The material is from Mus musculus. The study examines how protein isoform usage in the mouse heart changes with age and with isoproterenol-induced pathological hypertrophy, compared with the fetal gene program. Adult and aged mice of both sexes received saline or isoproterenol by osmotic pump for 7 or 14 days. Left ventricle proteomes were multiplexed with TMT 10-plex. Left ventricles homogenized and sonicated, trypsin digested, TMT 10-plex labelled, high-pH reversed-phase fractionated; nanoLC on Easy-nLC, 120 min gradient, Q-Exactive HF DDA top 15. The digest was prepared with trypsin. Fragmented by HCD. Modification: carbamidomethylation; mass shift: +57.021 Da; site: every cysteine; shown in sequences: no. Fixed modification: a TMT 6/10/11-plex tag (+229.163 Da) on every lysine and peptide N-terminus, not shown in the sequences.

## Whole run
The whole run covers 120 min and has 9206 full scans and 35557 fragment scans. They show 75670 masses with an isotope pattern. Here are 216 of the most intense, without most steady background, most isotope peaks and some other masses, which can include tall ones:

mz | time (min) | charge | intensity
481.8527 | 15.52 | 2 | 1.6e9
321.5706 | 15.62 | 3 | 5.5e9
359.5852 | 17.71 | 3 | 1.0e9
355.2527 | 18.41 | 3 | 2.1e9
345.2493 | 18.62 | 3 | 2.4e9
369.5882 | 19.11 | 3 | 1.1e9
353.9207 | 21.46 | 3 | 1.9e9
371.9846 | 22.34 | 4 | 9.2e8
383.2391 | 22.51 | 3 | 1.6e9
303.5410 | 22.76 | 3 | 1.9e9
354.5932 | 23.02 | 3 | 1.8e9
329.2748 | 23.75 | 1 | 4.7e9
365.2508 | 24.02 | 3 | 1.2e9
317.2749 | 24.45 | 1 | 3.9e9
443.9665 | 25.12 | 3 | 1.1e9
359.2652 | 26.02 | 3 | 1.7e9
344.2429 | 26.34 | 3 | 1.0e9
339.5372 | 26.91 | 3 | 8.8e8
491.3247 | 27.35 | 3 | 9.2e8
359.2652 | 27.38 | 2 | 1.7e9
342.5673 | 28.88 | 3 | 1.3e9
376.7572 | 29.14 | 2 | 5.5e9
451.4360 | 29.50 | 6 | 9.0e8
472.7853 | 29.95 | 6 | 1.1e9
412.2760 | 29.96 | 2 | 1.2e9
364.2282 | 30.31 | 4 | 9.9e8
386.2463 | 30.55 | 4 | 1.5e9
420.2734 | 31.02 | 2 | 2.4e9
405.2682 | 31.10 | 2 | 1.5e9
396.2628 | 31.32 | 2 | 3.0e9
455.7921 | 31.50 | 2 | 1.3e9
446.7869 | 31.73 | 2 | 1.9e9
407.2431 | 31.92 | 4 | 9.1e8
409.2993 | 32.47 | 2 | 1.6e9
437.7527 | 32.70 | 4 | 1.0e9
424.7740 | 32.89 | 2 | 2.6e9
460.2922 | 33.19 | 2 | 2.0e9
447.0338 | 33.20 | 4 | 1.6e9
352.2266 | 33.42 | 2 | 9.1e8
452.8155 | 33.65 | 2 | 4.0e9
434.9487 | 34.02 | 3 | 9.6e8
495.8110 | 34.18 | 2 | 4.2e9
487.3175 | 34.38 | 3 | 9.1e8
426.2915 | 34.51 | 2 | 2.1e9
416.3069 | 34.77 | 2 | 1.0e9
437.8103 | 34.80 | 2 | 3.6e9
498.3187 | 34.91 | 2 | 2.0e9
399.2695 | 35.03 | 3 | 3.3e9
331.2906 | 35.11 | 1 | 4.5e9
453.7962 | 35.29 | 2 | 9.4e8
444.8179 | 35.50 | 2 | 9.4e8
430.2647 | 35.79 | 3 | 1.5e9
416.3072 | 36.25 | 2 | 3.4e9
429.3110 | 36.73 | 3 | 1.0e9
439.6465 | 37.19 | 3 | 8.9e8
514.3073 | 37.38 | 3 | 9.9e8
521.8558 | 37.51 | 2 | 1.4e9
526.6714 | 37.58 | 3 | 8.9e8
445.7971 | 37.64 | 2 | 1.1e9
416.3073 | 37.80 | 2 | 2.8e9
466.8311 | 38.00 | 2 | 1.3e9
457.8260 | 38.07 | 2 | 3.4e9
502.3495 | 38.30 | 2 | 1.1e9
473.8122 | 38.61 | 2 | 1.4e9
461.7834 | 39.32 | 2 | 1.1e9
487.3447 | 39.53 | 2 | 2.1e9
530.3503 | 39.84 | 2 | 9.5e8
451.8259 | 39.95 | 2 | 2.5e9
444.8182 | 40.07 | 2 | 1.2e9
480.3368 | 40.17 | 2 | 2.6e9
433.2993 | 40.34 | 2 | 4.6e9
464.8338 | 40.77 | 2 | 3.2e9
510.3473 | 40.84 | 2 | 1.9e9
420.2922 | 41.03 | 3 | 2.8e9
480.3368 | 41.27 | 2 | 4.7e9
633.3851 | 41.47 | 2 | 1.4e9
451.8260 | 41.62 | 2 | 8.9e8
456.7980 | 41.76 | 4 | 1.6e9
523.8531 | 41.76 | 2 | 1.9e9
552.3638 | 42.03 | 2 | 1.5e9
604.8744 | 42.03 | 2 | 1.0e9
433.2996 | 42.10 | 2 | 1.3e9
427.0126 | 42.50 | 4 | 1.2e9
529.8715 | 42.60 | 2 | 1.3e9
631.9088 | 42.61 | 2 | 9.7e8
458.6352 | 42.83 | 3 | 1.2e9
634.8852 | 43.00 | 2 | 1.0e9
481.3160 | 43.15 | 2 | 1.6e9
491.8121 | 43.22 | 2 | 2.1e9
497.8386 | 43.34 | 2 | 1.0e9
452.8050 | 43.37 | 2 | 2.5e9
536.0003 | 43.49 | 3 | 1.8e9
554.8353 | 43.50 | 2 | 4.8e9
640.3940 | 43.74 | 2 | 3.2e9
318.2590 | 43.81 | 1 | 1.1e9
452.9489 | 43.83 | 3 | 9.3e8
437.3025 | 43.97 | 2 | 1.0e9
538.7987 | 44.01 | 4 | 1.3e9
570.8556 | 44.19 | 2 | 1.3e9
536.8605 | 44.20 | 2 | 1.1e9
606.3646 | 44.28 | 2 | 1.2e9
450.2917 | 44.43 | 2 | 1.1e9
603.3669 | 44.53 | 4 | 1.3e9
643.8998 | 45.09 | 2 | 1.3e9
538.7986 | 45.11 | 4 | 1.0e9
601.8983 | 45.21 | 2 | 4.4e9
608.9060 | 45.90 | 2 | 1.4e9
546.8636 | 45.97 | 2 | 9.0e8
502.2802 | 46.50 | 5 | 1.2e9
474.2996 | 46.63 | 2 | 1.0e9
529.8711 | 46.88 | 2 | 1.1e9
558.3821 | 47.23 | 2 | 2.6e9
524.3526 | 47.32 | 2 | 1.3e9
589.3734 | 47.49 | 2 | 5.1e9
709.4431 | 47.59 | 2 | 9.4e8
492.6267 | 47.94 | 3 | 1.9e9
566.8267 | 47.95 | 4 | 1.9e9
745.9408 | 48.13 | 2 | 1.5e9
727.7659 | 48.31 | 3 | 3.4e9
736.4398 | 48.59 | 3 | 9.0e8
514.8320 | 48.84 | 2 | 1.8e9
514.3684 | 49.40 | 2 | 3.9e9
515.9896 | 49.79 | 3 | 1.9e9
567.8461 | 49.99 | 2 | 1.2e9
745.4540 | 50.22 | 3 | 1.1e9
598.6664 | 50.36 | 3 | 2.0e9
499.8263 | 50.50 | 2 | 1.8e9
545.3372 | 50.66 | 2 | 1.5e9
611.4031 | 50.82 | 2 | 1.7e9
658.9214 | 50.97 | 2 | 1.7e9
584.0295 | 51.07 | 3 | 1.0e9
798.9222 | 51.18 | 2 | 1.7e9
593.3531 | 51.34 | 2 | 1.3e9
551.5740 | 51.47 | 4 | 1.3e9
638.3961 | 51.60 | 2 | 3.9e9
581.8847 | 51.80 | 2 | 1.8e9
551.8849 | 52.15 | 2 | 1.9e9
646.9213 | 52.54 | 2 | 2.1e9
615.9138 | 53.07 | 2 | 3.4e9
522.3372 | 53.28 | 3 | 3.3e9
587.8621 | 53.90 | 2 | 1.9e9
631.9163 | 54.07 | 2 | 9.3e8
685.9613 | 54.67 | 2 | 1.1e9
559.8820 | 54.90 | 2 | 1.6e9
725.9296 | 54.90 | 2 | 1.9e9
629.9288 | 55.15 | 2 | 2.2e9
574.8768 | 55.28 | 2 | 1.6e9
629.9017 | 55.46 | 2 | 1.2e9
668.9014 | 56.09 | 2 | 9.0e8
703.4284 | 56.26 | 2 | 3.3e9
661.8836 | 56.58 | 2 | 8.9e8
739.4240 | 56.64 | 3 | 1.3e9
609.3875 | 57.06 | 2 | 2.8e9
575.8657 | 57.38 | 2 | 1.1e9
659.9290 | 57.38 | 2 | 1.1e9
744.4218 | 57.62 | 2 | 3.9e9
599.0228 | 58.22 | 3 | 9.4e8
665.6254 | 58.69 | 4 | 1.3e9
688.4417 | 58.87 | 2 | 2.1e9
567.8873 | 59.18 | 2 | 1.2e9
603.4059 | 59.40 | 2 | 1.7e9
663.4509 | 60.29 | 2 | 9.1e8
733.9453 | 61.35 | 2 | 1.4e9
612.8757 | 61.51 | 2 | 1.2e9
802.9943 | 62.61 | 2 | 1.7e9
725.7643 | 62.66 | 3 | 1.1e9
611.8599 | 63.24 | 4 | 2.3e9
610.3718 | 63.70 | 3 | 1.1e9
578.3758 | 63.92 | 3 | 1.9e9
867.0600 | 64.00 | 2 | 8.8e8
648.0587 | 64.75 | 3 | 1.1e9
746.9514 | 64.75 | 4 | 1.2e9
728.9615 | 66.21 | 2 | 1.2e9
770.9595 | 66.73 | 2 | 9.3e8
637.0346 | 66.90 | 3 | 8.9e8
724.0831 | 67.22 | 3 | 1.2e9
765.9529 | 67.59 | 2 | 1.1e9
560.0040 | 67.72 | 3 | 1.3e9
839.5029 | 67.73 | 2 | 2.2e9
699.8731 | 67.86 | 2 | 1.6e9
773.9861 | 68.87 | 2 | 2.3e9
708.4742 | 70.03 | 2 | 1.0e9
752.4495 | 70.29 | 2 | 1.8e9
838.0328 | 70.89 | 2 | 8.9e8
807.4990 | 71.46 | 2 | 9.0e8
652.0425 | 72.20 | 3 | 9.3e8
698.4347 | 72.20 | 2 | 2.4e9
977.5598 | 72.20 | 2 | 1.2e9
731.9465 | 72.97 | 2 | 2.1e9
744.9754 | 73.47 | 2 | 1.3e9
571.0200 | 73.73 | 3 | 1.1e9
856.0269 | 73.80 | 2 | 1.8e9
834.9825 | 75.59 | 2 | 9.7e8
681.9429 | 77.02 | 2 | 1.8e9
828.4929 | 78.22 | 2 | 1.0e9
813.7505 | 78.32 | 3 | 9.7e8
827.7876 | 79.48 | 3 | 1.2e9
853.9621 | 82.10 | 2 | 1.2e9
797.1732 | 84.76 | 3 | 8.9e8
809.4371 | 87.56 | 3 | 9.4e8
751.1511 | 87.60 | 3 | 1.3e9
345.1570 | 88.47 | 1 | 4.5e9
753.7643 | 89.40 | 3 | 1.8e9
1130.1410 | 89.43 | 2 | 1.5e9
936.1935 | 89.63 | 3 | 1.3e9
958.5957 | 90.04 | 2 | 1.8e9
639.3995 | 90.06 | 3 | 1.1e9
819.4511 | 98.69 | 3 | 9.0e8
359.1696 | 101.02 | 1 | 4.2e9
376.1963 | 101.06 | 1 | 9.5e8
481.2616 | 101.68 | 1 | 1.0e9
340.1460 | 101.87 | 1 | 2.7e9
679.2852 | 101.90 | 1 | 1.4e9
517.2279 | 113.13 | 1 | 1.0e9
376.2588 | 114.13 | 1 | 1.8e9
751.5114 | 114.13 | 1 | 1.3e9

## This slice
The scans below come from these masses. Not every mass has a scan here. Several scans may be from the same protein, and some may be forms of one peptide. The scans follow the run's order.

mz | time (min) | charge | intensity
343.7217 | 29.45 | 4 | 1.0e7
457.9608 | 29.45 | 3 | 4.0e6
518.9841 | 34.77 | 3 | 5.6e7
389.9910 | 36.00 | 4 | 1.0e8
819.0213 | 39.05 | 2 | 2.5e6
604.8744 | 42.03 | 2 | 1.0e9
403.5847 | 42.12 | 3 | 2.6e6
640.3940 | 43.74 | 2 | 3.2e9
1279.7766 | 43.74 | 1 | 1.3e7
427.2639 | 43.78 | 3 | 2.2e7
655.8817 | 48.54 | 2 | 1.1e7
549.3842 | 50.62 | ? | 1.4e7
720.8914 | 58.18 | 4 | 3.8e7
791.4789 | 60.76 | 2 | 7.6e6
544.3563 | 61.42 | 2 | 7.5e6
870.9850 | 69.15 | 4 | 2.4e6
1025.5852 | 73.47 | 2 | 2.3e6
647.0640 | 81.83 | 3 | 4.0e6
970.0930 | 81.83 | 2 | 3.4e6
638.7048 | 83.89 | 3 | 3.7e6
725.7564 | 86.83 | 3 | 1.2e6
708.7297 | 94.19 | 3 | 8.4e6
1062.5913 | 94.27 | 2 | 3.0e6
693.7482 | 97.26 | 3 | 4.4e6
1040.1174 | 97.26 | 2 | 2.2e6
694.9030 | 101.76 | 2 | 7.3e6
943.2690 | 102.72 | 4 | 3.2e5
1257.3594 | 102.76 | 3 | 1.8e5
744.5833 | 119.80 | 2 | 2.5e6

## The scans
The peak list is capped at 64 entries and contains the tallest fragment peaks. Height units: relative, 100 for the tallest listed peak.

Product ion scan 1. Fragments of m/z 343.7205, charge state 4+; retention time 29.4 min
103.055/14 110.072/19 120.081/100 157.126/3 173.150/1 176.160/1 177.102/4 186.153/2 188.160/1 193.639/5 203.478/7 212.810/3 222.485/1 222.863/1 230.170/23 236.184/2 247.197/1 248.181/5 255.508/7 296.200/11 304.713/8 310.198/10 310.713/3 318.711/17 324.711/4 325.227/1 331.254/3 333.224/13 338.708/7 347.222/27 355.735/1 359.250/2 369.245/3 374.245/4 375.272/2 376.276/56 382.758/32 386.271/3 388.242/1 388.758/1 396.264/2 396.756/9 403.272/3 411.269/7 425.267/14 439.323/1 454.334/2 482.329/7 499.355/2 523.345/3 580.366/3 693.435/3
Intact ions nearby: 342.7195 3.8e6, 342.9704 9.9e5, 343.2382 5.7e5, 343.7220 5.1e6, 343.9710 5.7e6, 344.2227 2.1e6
Proposed peptide: RIHGVGFK
ID confidence: 99%
Also possible: n/a
Source protein: Large ribosomal subunit protein eL31 (Rpl31, P62900)
Fragment annotation: 376.276 is y1, 523.345 is y2, 580.366 is y3, 386.271 is b1, 193.639 is b1++, 499.355 is b2, 318.711 is b3++, 212.810 is b3+++, 693.435 is b4, 347.222 is b4++, 396.756 is b5++, 425.267 is b6++, 359.250 is y1-NH3, 482.329 is b2-NH3, 310.198 is b3-NH3++, 338.708 is b4-NH3++, 388.242 is b5-NH3++, 110.072 is imm(H), 120.081 is imm(F), 230.170 is cleaved tag

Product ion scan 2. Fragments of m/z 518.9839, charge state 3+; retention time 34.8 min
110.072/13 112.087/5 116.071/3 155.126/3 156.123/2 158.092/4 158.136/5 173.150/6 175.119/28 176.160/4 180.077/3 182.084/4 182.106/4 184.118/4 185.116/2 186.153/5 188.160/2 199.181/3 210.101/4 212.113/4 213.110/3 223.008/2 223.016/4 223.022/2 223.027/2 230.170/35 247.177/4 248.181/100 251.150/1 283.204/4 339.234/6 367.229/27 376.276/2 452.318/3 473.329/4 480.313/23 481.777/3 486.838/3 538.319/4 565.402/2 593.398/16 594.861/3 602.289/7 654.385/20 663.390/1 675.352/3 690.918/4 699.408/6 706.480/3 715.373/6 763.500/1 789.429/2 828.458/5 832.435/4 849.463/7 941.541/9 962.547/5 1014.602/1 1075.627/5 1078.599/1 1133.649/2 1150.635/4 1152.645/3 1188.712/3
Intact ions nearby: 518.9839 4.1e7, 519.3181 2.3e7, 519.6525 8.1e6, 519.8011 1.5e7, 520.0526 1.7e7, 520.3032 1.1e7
Proposed peptide: HILMQNGKR
ID confidence: 35%
Also possible: IHLMQNGKR - 35%
These differ by one swap of neighbours.
Fragment annotation, taking the likeliest candidate: 175.119 is y1, 962.547 is y6, 481.777 is y6++, 1075.627 is y7, 538.319 is y7++, 1188.712 is y8, 594.861 is y8++, 367.229 is b1, 184.118 is b1++, 480.313 is b2, 593.398 is b3, 690.918 is b8++, 158.092 is y1-NH3, 339.234 is a1, 452.318 is a2, 565.402 is a3, 110.072 is imm(H), 112.087 is imm(R-NH3), 230.170 is cleaved tag

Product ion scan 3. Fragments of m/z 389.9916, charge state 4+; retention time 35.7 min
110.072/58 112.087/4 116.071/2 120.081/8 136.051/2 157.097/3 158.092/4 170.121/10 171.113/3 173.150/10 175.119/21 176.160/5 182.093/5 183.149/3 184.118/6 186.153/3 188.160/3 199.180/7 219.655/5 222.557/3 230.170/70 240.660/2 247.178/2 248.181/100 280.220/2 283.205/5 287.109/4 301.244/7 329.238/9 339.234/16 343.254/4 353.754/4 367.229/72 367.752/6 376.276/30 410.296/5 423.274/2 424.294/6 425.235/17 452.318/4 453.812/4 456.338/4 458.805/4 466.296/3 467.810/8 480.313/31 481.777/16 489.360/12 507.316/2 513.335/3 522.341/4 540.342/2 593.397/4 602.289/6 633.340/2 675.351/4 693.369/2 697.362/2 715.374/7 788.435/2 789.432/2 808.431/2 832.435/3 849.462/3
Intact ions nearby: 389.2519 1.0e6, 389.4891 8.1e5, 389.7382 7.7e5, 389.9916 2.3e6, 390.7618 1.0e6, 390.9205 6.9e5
Proposed peptide: IHLMQNGKR as its M+2 isotope
ID confidence: 85%
Also possible: n/a
Source protein: Synaptotagmin-1 (Syt1, P46096) (or a close relative)
Fragment annotation: 175.119 is y1, 481.777 is y6++, 343.254 is b1, 480.313 is b2, 240.660 is b2++, 593.397 is b3, 158.092 is y1-NH3, 452.318 is a2, 110.072 is imm(H), 112.087 is imm(R-NH3), 230.170 is cleaved tag

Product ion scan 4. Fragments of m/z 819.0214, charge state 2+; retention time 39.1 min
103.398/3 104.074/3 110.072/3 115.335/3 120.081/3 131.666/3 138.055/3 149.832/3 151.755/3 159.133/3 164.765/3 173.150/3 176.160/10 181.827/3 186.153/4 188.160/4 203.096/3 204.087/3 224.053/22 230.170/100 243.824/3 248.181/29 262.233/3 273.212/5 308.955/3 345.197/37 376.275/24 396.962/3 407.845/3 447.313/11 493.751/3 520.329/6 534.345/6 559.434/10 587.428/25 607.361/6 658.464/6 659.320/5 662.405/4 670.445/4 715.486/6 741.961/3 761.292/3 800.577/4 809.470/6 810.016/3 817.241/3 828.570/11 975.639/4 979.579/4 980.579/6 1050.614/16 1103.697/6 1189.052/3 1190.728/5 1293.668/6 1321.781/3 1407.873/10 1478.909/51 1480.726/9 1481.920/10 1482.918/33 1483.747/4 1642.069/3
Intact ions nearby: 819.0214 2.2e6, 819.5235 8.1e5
Proposed peptide: KAGIFQSAK
ID confidence: 99%
Also possible: n/a
Source protein: Cytochrome c oxidase subunit 6C (Cox6c, Q9CPQ1)
Fragment annotation: 376.275 is y1, 447.313 is y2, 534.345 is y3, 662.405 is y4, 809.470 is y5, 979.579 is y7, 1050.614 is y8, 587.428 is b1, 658.464 is b2, 715.486 is b3, 828.570 is b4, 975.639 is b5, 1103.697 is b6, 1190.728 is b7, 559.434 is a1, 800.577 is a4, 810.016 is precursor-H2O++, 120.081 is imm(F), 230.170 is cleaved tag

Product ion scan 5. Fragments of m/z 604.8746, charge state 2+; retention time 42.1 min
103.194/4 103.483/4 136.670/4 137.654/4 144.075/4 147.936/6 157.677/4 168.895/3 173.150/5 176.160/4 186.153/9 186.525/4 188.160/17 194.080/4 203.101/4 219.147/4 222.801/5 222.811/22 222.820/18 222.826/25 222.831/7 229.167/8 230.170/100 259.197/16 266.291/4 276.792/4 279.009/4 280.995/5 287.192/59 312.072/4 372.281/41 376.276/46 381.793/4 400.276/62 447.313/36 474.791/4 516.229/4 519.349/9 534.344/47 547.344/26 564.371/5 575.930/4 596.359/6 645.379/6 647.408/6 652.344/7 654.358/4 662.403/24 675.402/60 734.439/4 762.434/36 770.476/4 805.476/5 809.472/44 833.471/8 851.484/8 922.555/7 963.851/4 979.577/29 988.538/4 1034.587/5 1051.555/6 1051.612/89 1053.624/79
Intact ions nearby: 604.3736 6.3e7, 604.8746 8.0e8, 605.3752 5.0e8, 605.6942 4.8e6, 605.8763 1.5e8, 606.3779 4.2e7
Compared with scan 4, the neutral mass is about 428.29 Da lighter. Shared peaks include that scan's y1, y2, y3, y4 and y5. Shifted by that mass: scan 4's b3 to 287.192 (b1 here), b4 to 400.276 (b2 here), b5 to 547.344 (b3 here), b6 to 675.402 (b4 here), b7 to 762.434 (b5 here).
Proposed peptide: GIFQSAK
ID confidence: 99%
Also possible: n/a
Source protein: Cytochrome c oxidase subunit 6C (Cox6c, Q9CPQ1)
Fragment annotation: 376.276 is y1, 447.313 is y2, 534.344 is y3, 662.403 is y4, 809.472 is y5, 922.555 is y6, 287.192 is b1, 400.276 is b2, 547.344 is b3, 675.402 is b4, 762.434 is b5, 833.471 is b6, 645.379 is y4-NH3, 259.197 is a1, 372.281 is a2, 519.349 is a3, 647.408 is a4, 734.439 is a5, 805.476 is a6, 596.359 is precursor-NH3++, 230.170 is cleaved tag

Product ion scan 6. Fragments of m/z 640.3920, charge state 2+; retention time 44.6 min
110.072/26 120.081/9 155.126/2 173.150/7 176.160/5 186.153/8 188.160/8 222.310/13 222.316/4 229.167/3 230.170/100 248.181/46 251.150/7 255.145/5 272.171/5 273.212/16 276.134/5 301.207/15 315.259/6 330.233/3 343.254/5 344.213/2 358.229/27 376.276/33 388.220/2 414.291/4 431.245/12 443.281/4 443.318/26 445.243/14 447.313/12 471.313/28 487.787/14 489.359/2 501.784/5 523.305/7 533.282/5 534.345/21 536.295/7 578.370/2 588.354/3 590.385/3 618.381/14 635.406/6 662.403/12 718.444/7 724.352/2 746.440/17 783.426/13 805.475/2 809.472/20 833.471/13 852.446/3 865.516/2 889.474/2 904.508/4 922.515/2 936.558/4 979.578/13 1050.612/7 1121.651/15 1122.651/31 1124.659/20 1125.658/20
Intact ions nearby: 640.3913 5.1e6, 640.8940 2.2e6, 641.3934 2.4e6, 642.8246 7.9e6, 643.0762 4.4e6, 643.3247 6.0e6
Relative to scan 5, the neutral mass is about 71.03 Da heavier. The peaks in common include that scan's y1, y2, y3, y4 and y5. Moved by the same mass: that scan's b1 to 358.229 (b2 here), b2 to 471.313 (b3 here), b3 to 618.381 (b4 here), b4 to 746.440 (b5 here), b5 to 833.471 (b6 here).
Proposed peptide: AGIFQSAK
ID confidence: 99%
Also possible: n/a
Source protein: Cytochrome c oxidase subunit 6C (Cox6c, Q9CPQ1)
Fragment annotation: 376.276 is y1, 447.313 is y2, 534.345 is y3, 662.403 is y4, 809.472 is y5, 979.578 is y7, 301.207 is b1, 358.229 is b2, 471.313 is b3, 618.381 is b4, 746.440 is b5, 833.471 is b6, 904.508 is b7, 273.212 is a1, 330.233 is a2, 443.318 is a3, 590.385 is a4, 718.444 is a5, 805.475 is a6, 120.081 is imm(F), 230.170 is cleaved tag

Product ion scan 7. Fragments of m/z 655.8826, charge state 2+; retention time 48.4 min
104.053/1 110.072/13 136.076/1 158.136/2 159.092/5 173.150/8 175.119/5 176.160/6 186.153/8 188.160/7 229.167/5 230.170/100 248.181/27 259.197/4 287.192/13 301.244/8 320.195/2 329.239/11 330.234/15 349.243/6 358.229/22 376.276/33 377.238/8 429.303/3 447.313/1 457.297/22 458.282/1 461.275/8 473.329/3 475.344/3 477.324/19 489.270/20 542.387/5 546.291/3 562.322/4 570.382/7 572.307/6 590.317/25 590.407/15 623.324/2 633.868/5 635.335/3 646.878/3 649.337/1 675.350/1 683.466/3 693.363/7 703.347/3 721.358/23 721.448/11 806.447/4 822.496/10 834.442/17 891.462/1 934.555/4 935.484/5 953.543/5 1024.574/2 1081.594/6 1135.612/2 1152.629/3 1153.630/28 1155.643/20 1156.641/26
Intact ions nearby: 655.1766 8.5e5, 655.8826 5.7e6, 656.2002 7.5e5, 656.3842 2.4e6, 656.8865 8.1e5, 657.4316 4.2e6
Proposed peptide: GAMTMLTK
ID confidence: 99%
Also possible: n/a
Source protein: Carbonyl reductase [NADPH] 2 (Cbr2, P08074)
Fragment annotation: 376.276 is y1, 477.324 is y2, 590.407 is y3, 721.448 is y4, 822.496 is y5, 953.543 is y6, 1024.574 is y7, 287.192 is b1, 358.229 is b2, 489.270 is b3, 590.317 is b4, 721.358 is b5, 834.442 is b6, 935.484 is b7, 572.307 is b4-H2O, 703.347 is b5-H2O, 259.197 is a1, 330.234 is a2, 461.275 is a3, 562.322 is a4, 693.363 is a5, 806.447 is a6, 646.878 is precursor-H2O++, 104.053 is imm(M), 230.170 is cleaved tag

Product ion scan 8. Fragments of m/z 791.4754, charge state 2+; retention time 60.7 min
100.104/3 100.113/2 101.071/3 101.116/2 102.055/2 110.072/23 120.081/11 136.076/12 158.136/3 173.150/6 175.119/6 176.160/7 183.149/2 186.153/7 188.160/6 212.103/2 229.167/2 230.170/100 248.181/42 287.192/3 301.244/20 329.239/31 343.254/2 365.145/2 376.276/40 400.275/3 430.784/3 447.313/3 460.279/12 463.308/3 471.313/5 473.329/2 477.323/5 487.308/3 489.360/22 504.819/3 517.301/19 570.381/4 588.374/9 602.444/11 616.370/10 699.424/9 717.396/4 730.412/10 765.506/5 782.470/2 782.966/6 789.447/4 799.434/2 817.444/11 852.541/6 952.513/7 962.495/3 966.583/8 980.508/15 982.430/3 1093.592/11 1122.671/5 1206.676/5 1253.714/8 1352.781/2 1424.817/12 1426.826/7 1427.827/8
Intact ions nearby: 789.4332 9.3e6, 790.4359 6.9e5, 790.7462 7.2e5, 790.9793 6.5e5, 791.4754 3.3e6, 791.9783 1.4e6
Proposed peptide: VMGVNSYILK
ID confidence: 99%
Also possible: n/a
Source protein: Ubiquinol-cytochrome c reductase complex assembly factor 1 (Uqcc1, Q9CWU6)
Fragment annotation: 376.276 is y1, 489.360 is y2, 602.444 is y3, 765.506 is y4, 852.541 is y5, 966.583 is y6, 1122.671 is y8, 1253.714 is y9, 329.239 is b1, 460.279 is b2, 517.301 is b3, 616.370 is b4, 730.412 is b5, 817.444 is b6, 980.508 is b7, 1093.592 is b8, 1206.676 is b9, 799.434 is b6-H2O, 962.495 is b7-H2O, 301.244 is a1, 588.374 is a4, 789.447 is a6, 952.513 is a7, 782.470 is precursor-H2O++, 782.966 is precursor-NH3++, 365.145 is int(NSY), 136.076 is imm(Y), 230.170 is cleaved tag

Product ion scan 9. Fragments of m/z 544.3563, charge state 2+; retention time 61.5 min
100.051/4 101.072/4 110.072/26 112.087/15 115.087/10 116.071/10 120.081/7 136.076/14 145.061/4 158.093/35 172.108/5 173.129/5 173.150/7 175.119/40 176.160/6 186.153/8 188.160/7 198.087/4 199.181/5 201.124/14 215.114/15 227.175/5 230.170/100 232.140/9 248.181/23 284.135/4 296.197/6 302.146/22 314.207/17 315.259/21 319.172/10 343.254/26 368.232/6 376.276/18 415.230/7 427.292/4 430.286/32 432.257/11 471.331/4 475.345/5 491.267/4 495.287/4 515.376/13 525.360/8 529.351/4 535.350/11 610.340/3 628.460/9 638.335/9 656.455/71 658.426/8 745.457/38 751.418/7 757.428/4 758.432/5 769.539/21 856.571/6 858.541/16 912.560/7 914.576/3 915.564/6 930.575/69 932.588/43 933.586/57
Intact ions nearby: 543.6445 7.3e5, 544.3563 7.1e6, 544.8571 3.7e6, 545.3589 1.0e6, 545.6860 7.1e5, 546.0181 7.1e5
Proposed peptide: LSLLLSGR
ID confidence: 99%
Also possible: n/a
Source protein: Popeye domain-containing protein 2 (Popdc2, Q9ES82)
Fragment annotation: 175.119 is y1, 232.140 is y2, 319.172 is y3, 432.257 is y4, 658.426 is y6, 745.457 is y7, 343.254 is b1, 430.286 is b2, 656.455 is b4, 769.539 is b5, 856.571 is b6, 158.093 is y1-NH3, 215.114 is y2-NH3, 302.146 is y3-NH3, 415.230 is y4-NH3, 525.360 is b3-H2O, 315.259 is a1, 515.376 is a3, 628.460 is a4, 535.350 is precursor-H2O++, 145.061 is int(SG), 173.129 is int(SL-CO), 199.181 is int(LL-CO), 201.124 is int(SL), 227.175 is int(LL), 296.197 is int(SLL-H2O), 314.207 is int(SLL), 427.292 is int(SLLL), 112.087 is imm(R-NH3), 230.170 is cleaved tag

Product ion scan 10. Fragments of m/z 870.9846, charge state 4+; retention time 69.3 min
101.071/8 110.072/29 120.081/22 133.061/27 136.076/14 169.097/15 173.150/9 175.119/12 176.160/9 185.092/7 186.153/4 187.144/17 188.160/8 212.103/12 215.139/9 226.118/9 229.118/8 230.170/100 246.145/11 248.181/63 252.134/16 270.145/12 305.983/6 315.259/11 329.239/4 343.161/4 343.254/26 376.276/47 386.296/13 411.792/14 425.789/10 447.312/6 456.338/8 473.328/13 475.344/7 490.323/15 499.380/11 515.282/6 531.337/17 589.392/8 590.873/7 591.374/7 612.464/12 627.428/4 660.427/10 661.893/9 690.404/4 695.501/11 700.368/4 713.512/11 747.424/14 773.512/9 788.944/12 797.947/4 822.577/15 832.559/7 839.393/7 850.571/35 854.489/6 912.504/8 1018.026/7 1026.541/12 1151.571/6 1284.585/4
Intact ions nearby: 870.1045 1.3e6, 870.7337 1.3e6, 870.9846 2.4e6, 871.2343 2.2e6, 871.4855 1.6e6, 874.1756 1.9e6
Proposed peptide: no reliable match

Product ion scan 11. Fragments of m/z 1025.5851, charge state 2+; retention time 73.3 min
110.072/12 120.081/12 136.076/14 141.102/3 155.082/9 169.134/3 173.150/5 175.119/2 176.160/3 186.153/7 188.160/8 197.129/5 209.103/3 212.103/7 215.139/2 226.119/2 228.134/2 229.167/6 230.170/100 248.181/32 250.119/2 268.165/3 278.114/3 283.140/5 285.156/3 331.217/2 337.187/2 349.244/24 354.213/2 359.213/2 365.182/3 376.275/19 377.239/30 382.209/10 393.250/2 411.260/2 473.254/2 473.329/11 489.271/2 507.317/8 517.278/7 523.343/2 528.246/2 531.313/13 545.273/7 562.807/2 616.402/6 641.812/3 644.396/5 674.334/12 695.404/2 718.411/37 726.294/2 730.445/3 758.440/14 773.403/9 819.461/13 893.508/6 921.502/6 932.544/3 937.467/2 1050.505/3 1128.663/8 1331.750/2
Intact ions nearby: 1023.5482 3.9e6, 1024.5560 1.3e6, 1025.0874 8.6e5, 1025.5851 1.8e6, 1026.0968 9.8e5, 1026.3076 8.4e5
Proposed peptide: FPGINYPVLTPNMK as its M+1 isotope
ID confidence: 99%
Also possible: n/a
Source protein: Hydroxymethylglutaryl-CoA lyase, mitochondrial (Hmgcl, P38060)
Fragment annotation: 376.275 is y1, 507.317 is y2, 718.411 is y4, 819.461 is y5, 932.544 is y6, 1128.663 is y8, 377.239 is b1, 531.313 is b3, 644.396 is b4, 758.440 is b5, 921.502 is b6, 1331.750 is b10, 349.244 is a1, 616.402 is a4, 730.445 is a5, 893.508 is a6, 268.165 is int(PGI), 285.156 is int(GIN), 382.209 is int(PGIN), 411.260 is int(PVLT), 545.273 is int(PGINY), 120.081 is imm(F), 136.076 is imm(Y), 230.170 is cleaved tag

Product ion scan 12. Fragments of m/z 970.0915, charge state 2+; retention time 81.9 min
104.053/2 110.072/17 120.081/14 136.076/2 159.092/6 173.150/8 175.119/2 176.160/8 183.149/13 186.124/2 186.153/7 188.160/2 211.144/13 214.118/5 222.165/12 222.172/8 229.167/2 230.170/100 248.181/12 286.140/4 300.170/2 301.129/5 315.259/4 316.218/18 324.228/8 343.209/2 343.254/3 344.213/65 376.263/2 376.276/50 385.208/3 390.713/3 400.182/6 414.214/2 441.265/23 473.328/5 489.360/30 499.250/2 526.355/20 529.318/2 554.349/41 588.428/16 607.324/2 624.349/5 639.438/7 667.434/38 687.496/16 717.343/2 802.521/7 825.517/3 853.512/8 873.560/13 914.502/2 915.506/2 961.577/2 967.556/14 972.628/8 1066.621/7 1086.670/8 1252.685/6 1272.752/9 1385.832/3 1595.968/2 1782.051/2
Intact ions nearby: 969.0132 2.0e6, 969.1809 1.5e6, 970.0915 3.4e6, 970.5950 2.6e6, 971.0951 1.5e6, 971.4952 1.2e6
Proposed peptide: NPILWNVADVVIK
ID confidence: 99%
Also possible: n/a
Source protein: Dolichyl-diphosphooligosaccharide--protein glycosyltransferase subunit 2 (Rpn2, Q9DBG6)
Fragment annotation: 376.276 is y1, 489.360 is y2, 588.428 is y3, 687.496 is y4, 802.521 is y5, 873.560 is y6, 972.628 is y7, 1086.670 is y8, 1272.752 is y9, 1385.832 is y10, 1595.968 is y12, 344.213 is b1, 441.265 is b2, 554.349 is b3, 667.434 is b4, 853.512 is b5, 967.556 is b6, 1066.621 is b7, 1252.685 is b9, 316.218 is a1, 526.355 is a3, 639.438 is a4, 825.517 is a5, 961.577 is precursor-NH3++, 183.149 is int(PI-CO), 186.124 is int(NV-CO), 211.144 is int(PI), 214.118 is int(NV), 286.140 is int(VAD), 300.170 is int(LW), 301.129 is int(WN), 324.228 is int(PIL), 385.208 is int(VADV), 400.182 is int(NVAD), 414.214 is int(LWN), 624.349 is int(PILWN), 159.092 is imm(W), 230.170 is cleaved tag

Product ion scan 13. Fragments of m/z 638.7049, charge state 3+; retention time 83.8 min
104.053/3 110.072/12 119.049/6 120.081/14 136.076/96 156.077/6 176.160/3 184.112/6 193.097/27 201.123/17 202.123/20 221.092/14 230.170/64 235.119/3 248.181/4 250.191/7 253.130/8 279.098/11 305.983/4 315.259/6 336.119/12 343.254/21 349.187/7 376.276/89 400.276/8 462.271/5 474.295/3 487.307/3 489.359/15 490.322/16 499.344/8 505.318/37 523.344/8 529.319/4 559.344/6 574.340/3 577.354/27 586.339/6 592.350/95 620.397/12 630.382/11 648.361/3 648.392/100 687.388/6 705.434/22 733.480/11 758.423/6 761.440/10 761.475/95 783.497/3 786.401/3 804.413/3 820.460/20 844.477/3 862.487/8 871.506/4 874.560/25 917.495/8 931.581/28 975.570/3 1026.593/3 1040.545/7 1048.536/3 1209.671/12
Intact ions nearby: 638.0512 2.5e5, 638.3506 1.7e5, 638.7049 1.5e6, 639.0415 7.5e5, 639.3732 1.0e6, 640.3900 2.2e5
Proposed peptide: LFSALLGYDISEK
ID confidence: 99%
Also possible: n/a
Source protein: Popeye domain-containing protein 2 (Popdc2, Q9ES82)
Fragment annotation: 376.276 is y1, 505.318 is y2, 592.350 is y3, 705.434 is y4, 820.460 is y5, 1040.545 is y7, 343.254 is b1, 490.322 is b2, 577.354 is b3, 648.392 is b4, 761.475 is b5, 874.560 is b6, 931.581 is b7, 1209.671 is b9, 487.307 is y2-H2O, 574.340 is y3-H2O, 559.344 is b3-H2O, 630.382 is b4-H2O, 315.259 is a1, 620.397 is a4, 733.480 is a5, 193.097 is int(GY-CO), 201.123 is int(IS), 221.092 is int(GY), 279.098 is int(YD), 336.119 is int(GYD), 120.081 is imm(F), 136.076 is imm(Y), 230.170 is cleaved tag

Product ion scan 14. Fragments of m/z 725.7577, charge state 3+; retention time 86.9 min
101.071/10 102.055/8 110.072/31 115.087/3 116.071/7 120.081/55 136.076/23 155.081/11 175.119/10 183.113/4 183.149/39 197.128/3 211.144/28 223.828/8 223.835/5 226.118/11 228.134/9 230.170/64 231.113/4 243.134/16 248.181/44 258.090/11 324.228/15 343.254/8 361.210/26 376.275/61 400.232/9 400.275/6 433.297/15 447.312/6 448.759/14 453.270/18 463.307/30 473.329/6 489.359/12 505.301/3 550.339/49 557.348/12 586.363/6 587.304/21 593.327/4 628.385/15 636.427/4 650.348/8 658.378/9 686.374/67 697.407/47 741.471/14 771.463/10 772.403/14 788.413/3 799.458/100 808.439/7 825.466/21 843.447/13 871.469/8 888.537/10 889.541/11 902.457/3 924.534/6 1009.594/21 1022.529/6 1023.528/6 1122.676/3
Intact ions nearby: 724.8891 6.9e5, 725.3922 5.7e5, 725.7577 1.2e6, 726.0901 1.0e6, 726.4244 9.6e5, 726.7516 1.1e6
Proposed peptide: MPEVIPILEVQFSSK
ID confidence: 99%
Also possible: n/a
Source protein: Synaptosomal-associated protein 47 (Snap47, Q8R570)
Fragment annotation: 376.275 is y1, 463.307 is y2, 550.339 is y3, 697.407 is y4, 825.466 is y5, 924.534 is y6, 361.210 is b1, 587.304 is b3, 686.374 is b4, 799.458 is b5, 1009.594 is b7, 1122.676 is b8, 808.439 is y5-NH3, 658.378 is a4, 771.463 is a5, 183.149 is int(IP-CO), 211.144 is int(IP), 228.134 is int(VQ), 243.134 is int(LE), 324.228 is int(IPI), 453.270 is int(PILE), 101.071 is imm(Q), 102.055 is imm(E), 120.081 is imm(F), 230.170 is cleaved tag

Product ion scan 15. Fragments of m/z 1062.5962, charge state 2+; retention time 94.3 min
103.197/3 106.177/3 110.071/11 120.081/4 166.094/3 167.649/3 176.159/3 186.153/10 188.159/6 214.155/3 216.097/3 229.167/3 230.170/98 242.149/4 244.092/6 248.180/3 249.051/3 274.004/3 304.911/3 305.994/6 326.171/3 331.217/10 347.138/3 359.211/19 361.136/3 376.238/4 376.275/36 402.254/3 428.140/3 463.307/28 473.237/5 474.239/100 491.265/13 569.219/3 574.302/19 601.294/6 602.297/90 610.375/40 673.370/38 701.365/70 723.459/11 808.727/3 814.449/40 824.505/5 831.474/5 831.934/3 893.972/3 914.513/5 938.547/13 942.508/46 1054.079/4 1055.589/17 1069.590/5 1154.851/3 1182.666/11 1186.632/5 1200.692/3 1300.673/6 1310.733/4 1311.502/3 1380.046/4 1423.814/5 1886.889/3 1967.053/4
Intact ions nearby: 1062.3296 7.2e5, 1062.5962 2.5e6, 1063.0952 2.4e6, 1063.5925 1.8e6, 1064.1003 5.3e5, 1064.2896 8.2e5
Proposed peptide: EDQVIQLMNTIFSK
ID confidence: 99%
Also possible: n/a
Source protein: Dolichyl-diphosphooligosaccharide--protein glycosyltransferase subunit 2 (Rpn2, Q9DBG6)
Fragment annotation: 376.275 is y1, 463.307 is y2, 610.375 is y3, 723.459 is y4, 824.505 is y5, 938.547 is y6, 1069.590 is y7, 1182.666 is y8, 1310.733 is y9, 1423.814 is y10, 359.211 is b1, 474.239 is b2, 602.297 is b3, 701.365 is b4, 814.449 is b5, 942.508 is b6, 1055.589 is b7, 1186.632 is b8, 1300.673 is b9, 331.217 is a1, 574.302 is a3, 673.370 is a4, 914.513 is a6, 1054.079 is precursor-NH3++, 214.155 is int(IQ-CO), 216.097 is int(NT), 242.149 is int(IQ), 244.092 is int(DQ), 347.138 is int(MNT), 120.081 is imm(F), 230.170 is cleaved tag

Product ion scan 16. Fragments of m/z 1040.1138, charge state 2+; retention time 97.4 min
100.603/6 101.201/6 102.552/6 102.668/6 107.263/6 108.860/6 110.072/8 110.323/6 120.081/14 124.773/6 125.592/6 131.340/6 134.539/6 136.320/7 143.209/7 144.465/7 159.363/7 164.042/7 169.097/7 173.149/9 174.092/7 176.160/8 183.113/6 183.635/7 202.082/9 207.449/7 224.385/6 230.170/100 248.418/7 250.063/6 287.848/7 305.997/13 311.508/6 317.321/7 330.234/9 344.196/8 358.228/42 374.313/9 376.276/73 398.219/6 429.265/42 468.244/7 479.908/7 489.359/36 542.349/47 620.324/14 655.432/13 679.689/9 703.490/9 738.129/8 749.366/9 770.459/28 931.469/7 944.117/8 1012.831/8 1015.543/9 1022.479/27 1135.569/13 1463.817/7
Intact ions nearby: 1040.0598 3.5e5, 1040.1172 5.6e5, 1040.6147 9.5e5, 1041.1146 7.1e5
Proposed peptide: QALIDMNTLFTLLK
ID confidence: 90%
Also possible: n/a
Source protein: Iron-sulfur clusters transporter ABCB7, mitochondrial (Abcb7, Q61102)
Fragment annotation: 376.276 is y1, 489.359 is y2, 703.490 is y4, 358.228 is b1, 429.265 is b2, 542.349 is b3, 655.432 is b4, 770.459 is b5, 1015.543 is b7, 330.234 is a1, 120.081 is imm(F), 230.170 is cleaved tag

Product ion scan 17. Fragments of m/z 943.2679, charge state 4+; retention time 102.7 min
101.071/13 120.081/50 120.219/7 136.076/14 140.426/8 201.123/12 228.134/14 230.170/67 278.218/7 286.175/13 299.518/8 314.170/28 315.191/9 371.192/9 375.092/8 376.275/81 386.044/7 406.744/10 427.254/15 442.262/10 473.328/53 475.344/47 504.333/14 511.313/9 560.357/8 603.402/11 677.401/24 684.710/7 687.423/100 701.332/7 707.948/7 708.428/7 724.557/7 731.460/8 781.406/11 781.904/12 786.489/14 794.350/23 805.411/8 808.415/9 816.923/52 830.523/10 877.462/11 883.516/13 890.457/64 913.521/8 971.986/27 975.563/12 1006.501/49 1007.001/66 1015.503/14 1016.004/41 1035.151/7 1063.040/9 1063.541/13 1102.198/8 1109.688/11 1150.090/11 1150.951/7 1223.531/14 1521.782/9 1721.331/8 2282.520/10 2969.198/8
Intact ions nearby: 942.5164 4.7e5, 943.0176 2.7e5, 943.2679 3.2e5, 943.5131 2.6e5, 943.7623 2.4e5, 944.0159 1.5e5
Proposed peptide: ASLDRPFTDLESAFYSIVGLSSLGVQVPDVK as its M+1 isotope
ID confidence: 85%
Also possible: n/a
Source protein: Dolichyl-diphosphooligosaccharide--protein glycosyltransferase subunit 2 (Rpn2, Q9DBG6)
Fragment annotation: 376.275 is y1, 475.344 is y2, 687.423 is y4, 786.489 is y5, 781.406 is b12++, 816.923 is b13++, 890.457 is b14++, 971.986 is b15++, 1015.503 is b16++, 1150.090 is b19++, 808.415 is b13-NH3++, 1006.501 is b16-H2O++, 1063.040 is b17-H2O++, 1063.541 is b17-NH3++, 473.328 is a3, 201.123 is int(SL), 228.134 is int(VQ), 101.071 is imm(Q), 120.081 is imm(F), 136.076 is imm(Y), 230.170 is cleaved tag, 781.904 is b12++ iso1, 1007.001 is b16-H2O++ iso1, 1016.004 is b16++ iso1

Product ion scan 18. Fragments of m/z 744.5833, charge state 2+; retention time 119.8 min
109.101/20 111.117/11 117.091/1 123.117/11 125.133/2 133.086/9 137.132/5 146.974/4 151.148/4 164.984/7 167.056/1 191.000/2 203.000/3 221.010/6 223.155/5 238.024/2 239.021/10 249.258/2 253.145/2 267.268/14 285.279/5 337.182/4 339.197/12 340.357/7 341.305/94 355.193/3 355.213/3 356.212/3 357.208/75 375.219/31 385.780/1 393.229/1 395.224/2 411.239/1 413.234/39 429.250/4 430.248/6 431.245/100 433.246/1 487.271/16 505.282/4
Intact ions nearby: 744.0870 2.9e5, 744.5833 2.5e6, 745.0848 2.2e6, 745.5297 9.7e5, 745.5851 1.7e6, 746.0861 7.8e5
Proposed peptide: unassigned

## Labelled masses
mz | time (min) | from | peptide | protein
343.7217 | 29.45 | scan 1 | RIHGVGFK | Rpl31
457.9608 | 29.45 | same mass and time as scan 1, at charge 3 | RIHGVGFK | Rpl31
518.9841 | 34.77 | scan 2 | HILMQNGKR (only a guess) | -
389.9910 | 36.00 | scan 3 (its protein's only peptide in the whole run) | IHLMQNGKR as its M+2 isotope | Syt1 (or a close relative) (rests on one peptide)
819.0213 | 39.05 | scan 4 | KAGIFQSAK | Cox6c
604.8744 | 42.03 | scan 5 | GIFQSAK | Cox6c
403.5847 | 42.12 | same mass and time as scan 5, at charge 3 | GIFQSAK | Cox6c
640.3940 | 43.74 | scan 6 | AGIFQSAK | Cox6c
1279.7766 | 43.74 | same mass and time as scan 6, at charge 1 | AGIFQSAK | Cox6c
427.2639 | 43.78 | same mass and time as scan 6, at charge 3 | AGIFQSAK | Cox6c
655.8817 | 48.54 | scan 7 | GAMTMLTK | Cbr2
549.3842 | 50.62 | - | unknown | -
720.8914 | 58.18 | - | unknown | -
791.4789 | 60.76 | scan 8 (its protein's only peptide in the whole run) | VMGVNSYILK | Uqcc1 (rests on one peptide)
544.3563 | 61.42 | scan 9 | LSLLLSGR | Popdc2
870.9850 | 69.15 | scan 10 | unknown | -
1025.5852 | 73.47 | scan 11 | FPGINYPVLTPNMK as its M+1 isotope | Hmgcl
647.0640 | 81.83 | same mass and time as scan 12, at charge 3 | NPILWNVADVVIK | Rpn2
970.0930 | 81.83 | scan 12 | NPILWNVADVVIK | Rpn2
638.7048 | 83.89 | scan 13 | LFSALLGYDISEK | Popdc2
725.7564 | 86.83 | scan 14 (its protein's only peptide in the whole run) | MPEVIPILEVQFSSK | Snap47 (rests on one peptide)
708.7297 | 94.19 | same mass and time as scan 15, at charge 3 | EDQVIQLMNTIFSK | Rpn2
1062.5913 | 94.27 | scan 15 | EDQVIQLMNTIFSK | Rpn2
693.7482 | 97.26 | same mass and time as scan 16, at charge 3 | QALIDMNTLFTLLK | Abcb7
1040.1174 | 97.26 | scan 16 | QALIDMNTLFTLLK | Abcb7
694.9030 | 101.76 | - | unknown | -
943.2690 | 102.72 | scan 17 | ASLDRPFTDLESAFYSIVGLSSLGVQVPDVK as its M+1 isotope | Rpn2
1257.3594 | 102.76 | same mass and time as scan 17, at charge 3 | ASLDRPFTDLESAFYSIVGLSSLGVQVPDVK as its M+1 isotope | Rpn2
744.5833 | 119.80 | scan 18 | unknown | -

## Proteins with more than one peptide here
- Scans 4, 5 and 6: 3 peptides of Cytochrome c oxidase subunit 6C (Cox6c, Q9CPQ1). These scans cover residues 68-76 of its 76 residues.
- Scans 9 and 13: 2 peptides of Popeye domain-containing protein 2 (Popdc2, Q9ES82). These scans cover residues 157-164 and 232-244 of its 367 residues.
- Scans 12, 15 and 17: 3 peptides of Dolichyl-diphosphooligosaccharide--protein glycosyltransferase subunit 2 (Rpn2, Q9DBG6). These scans cover residues 39-69, 230-243 and 492-504 of its 631 residues.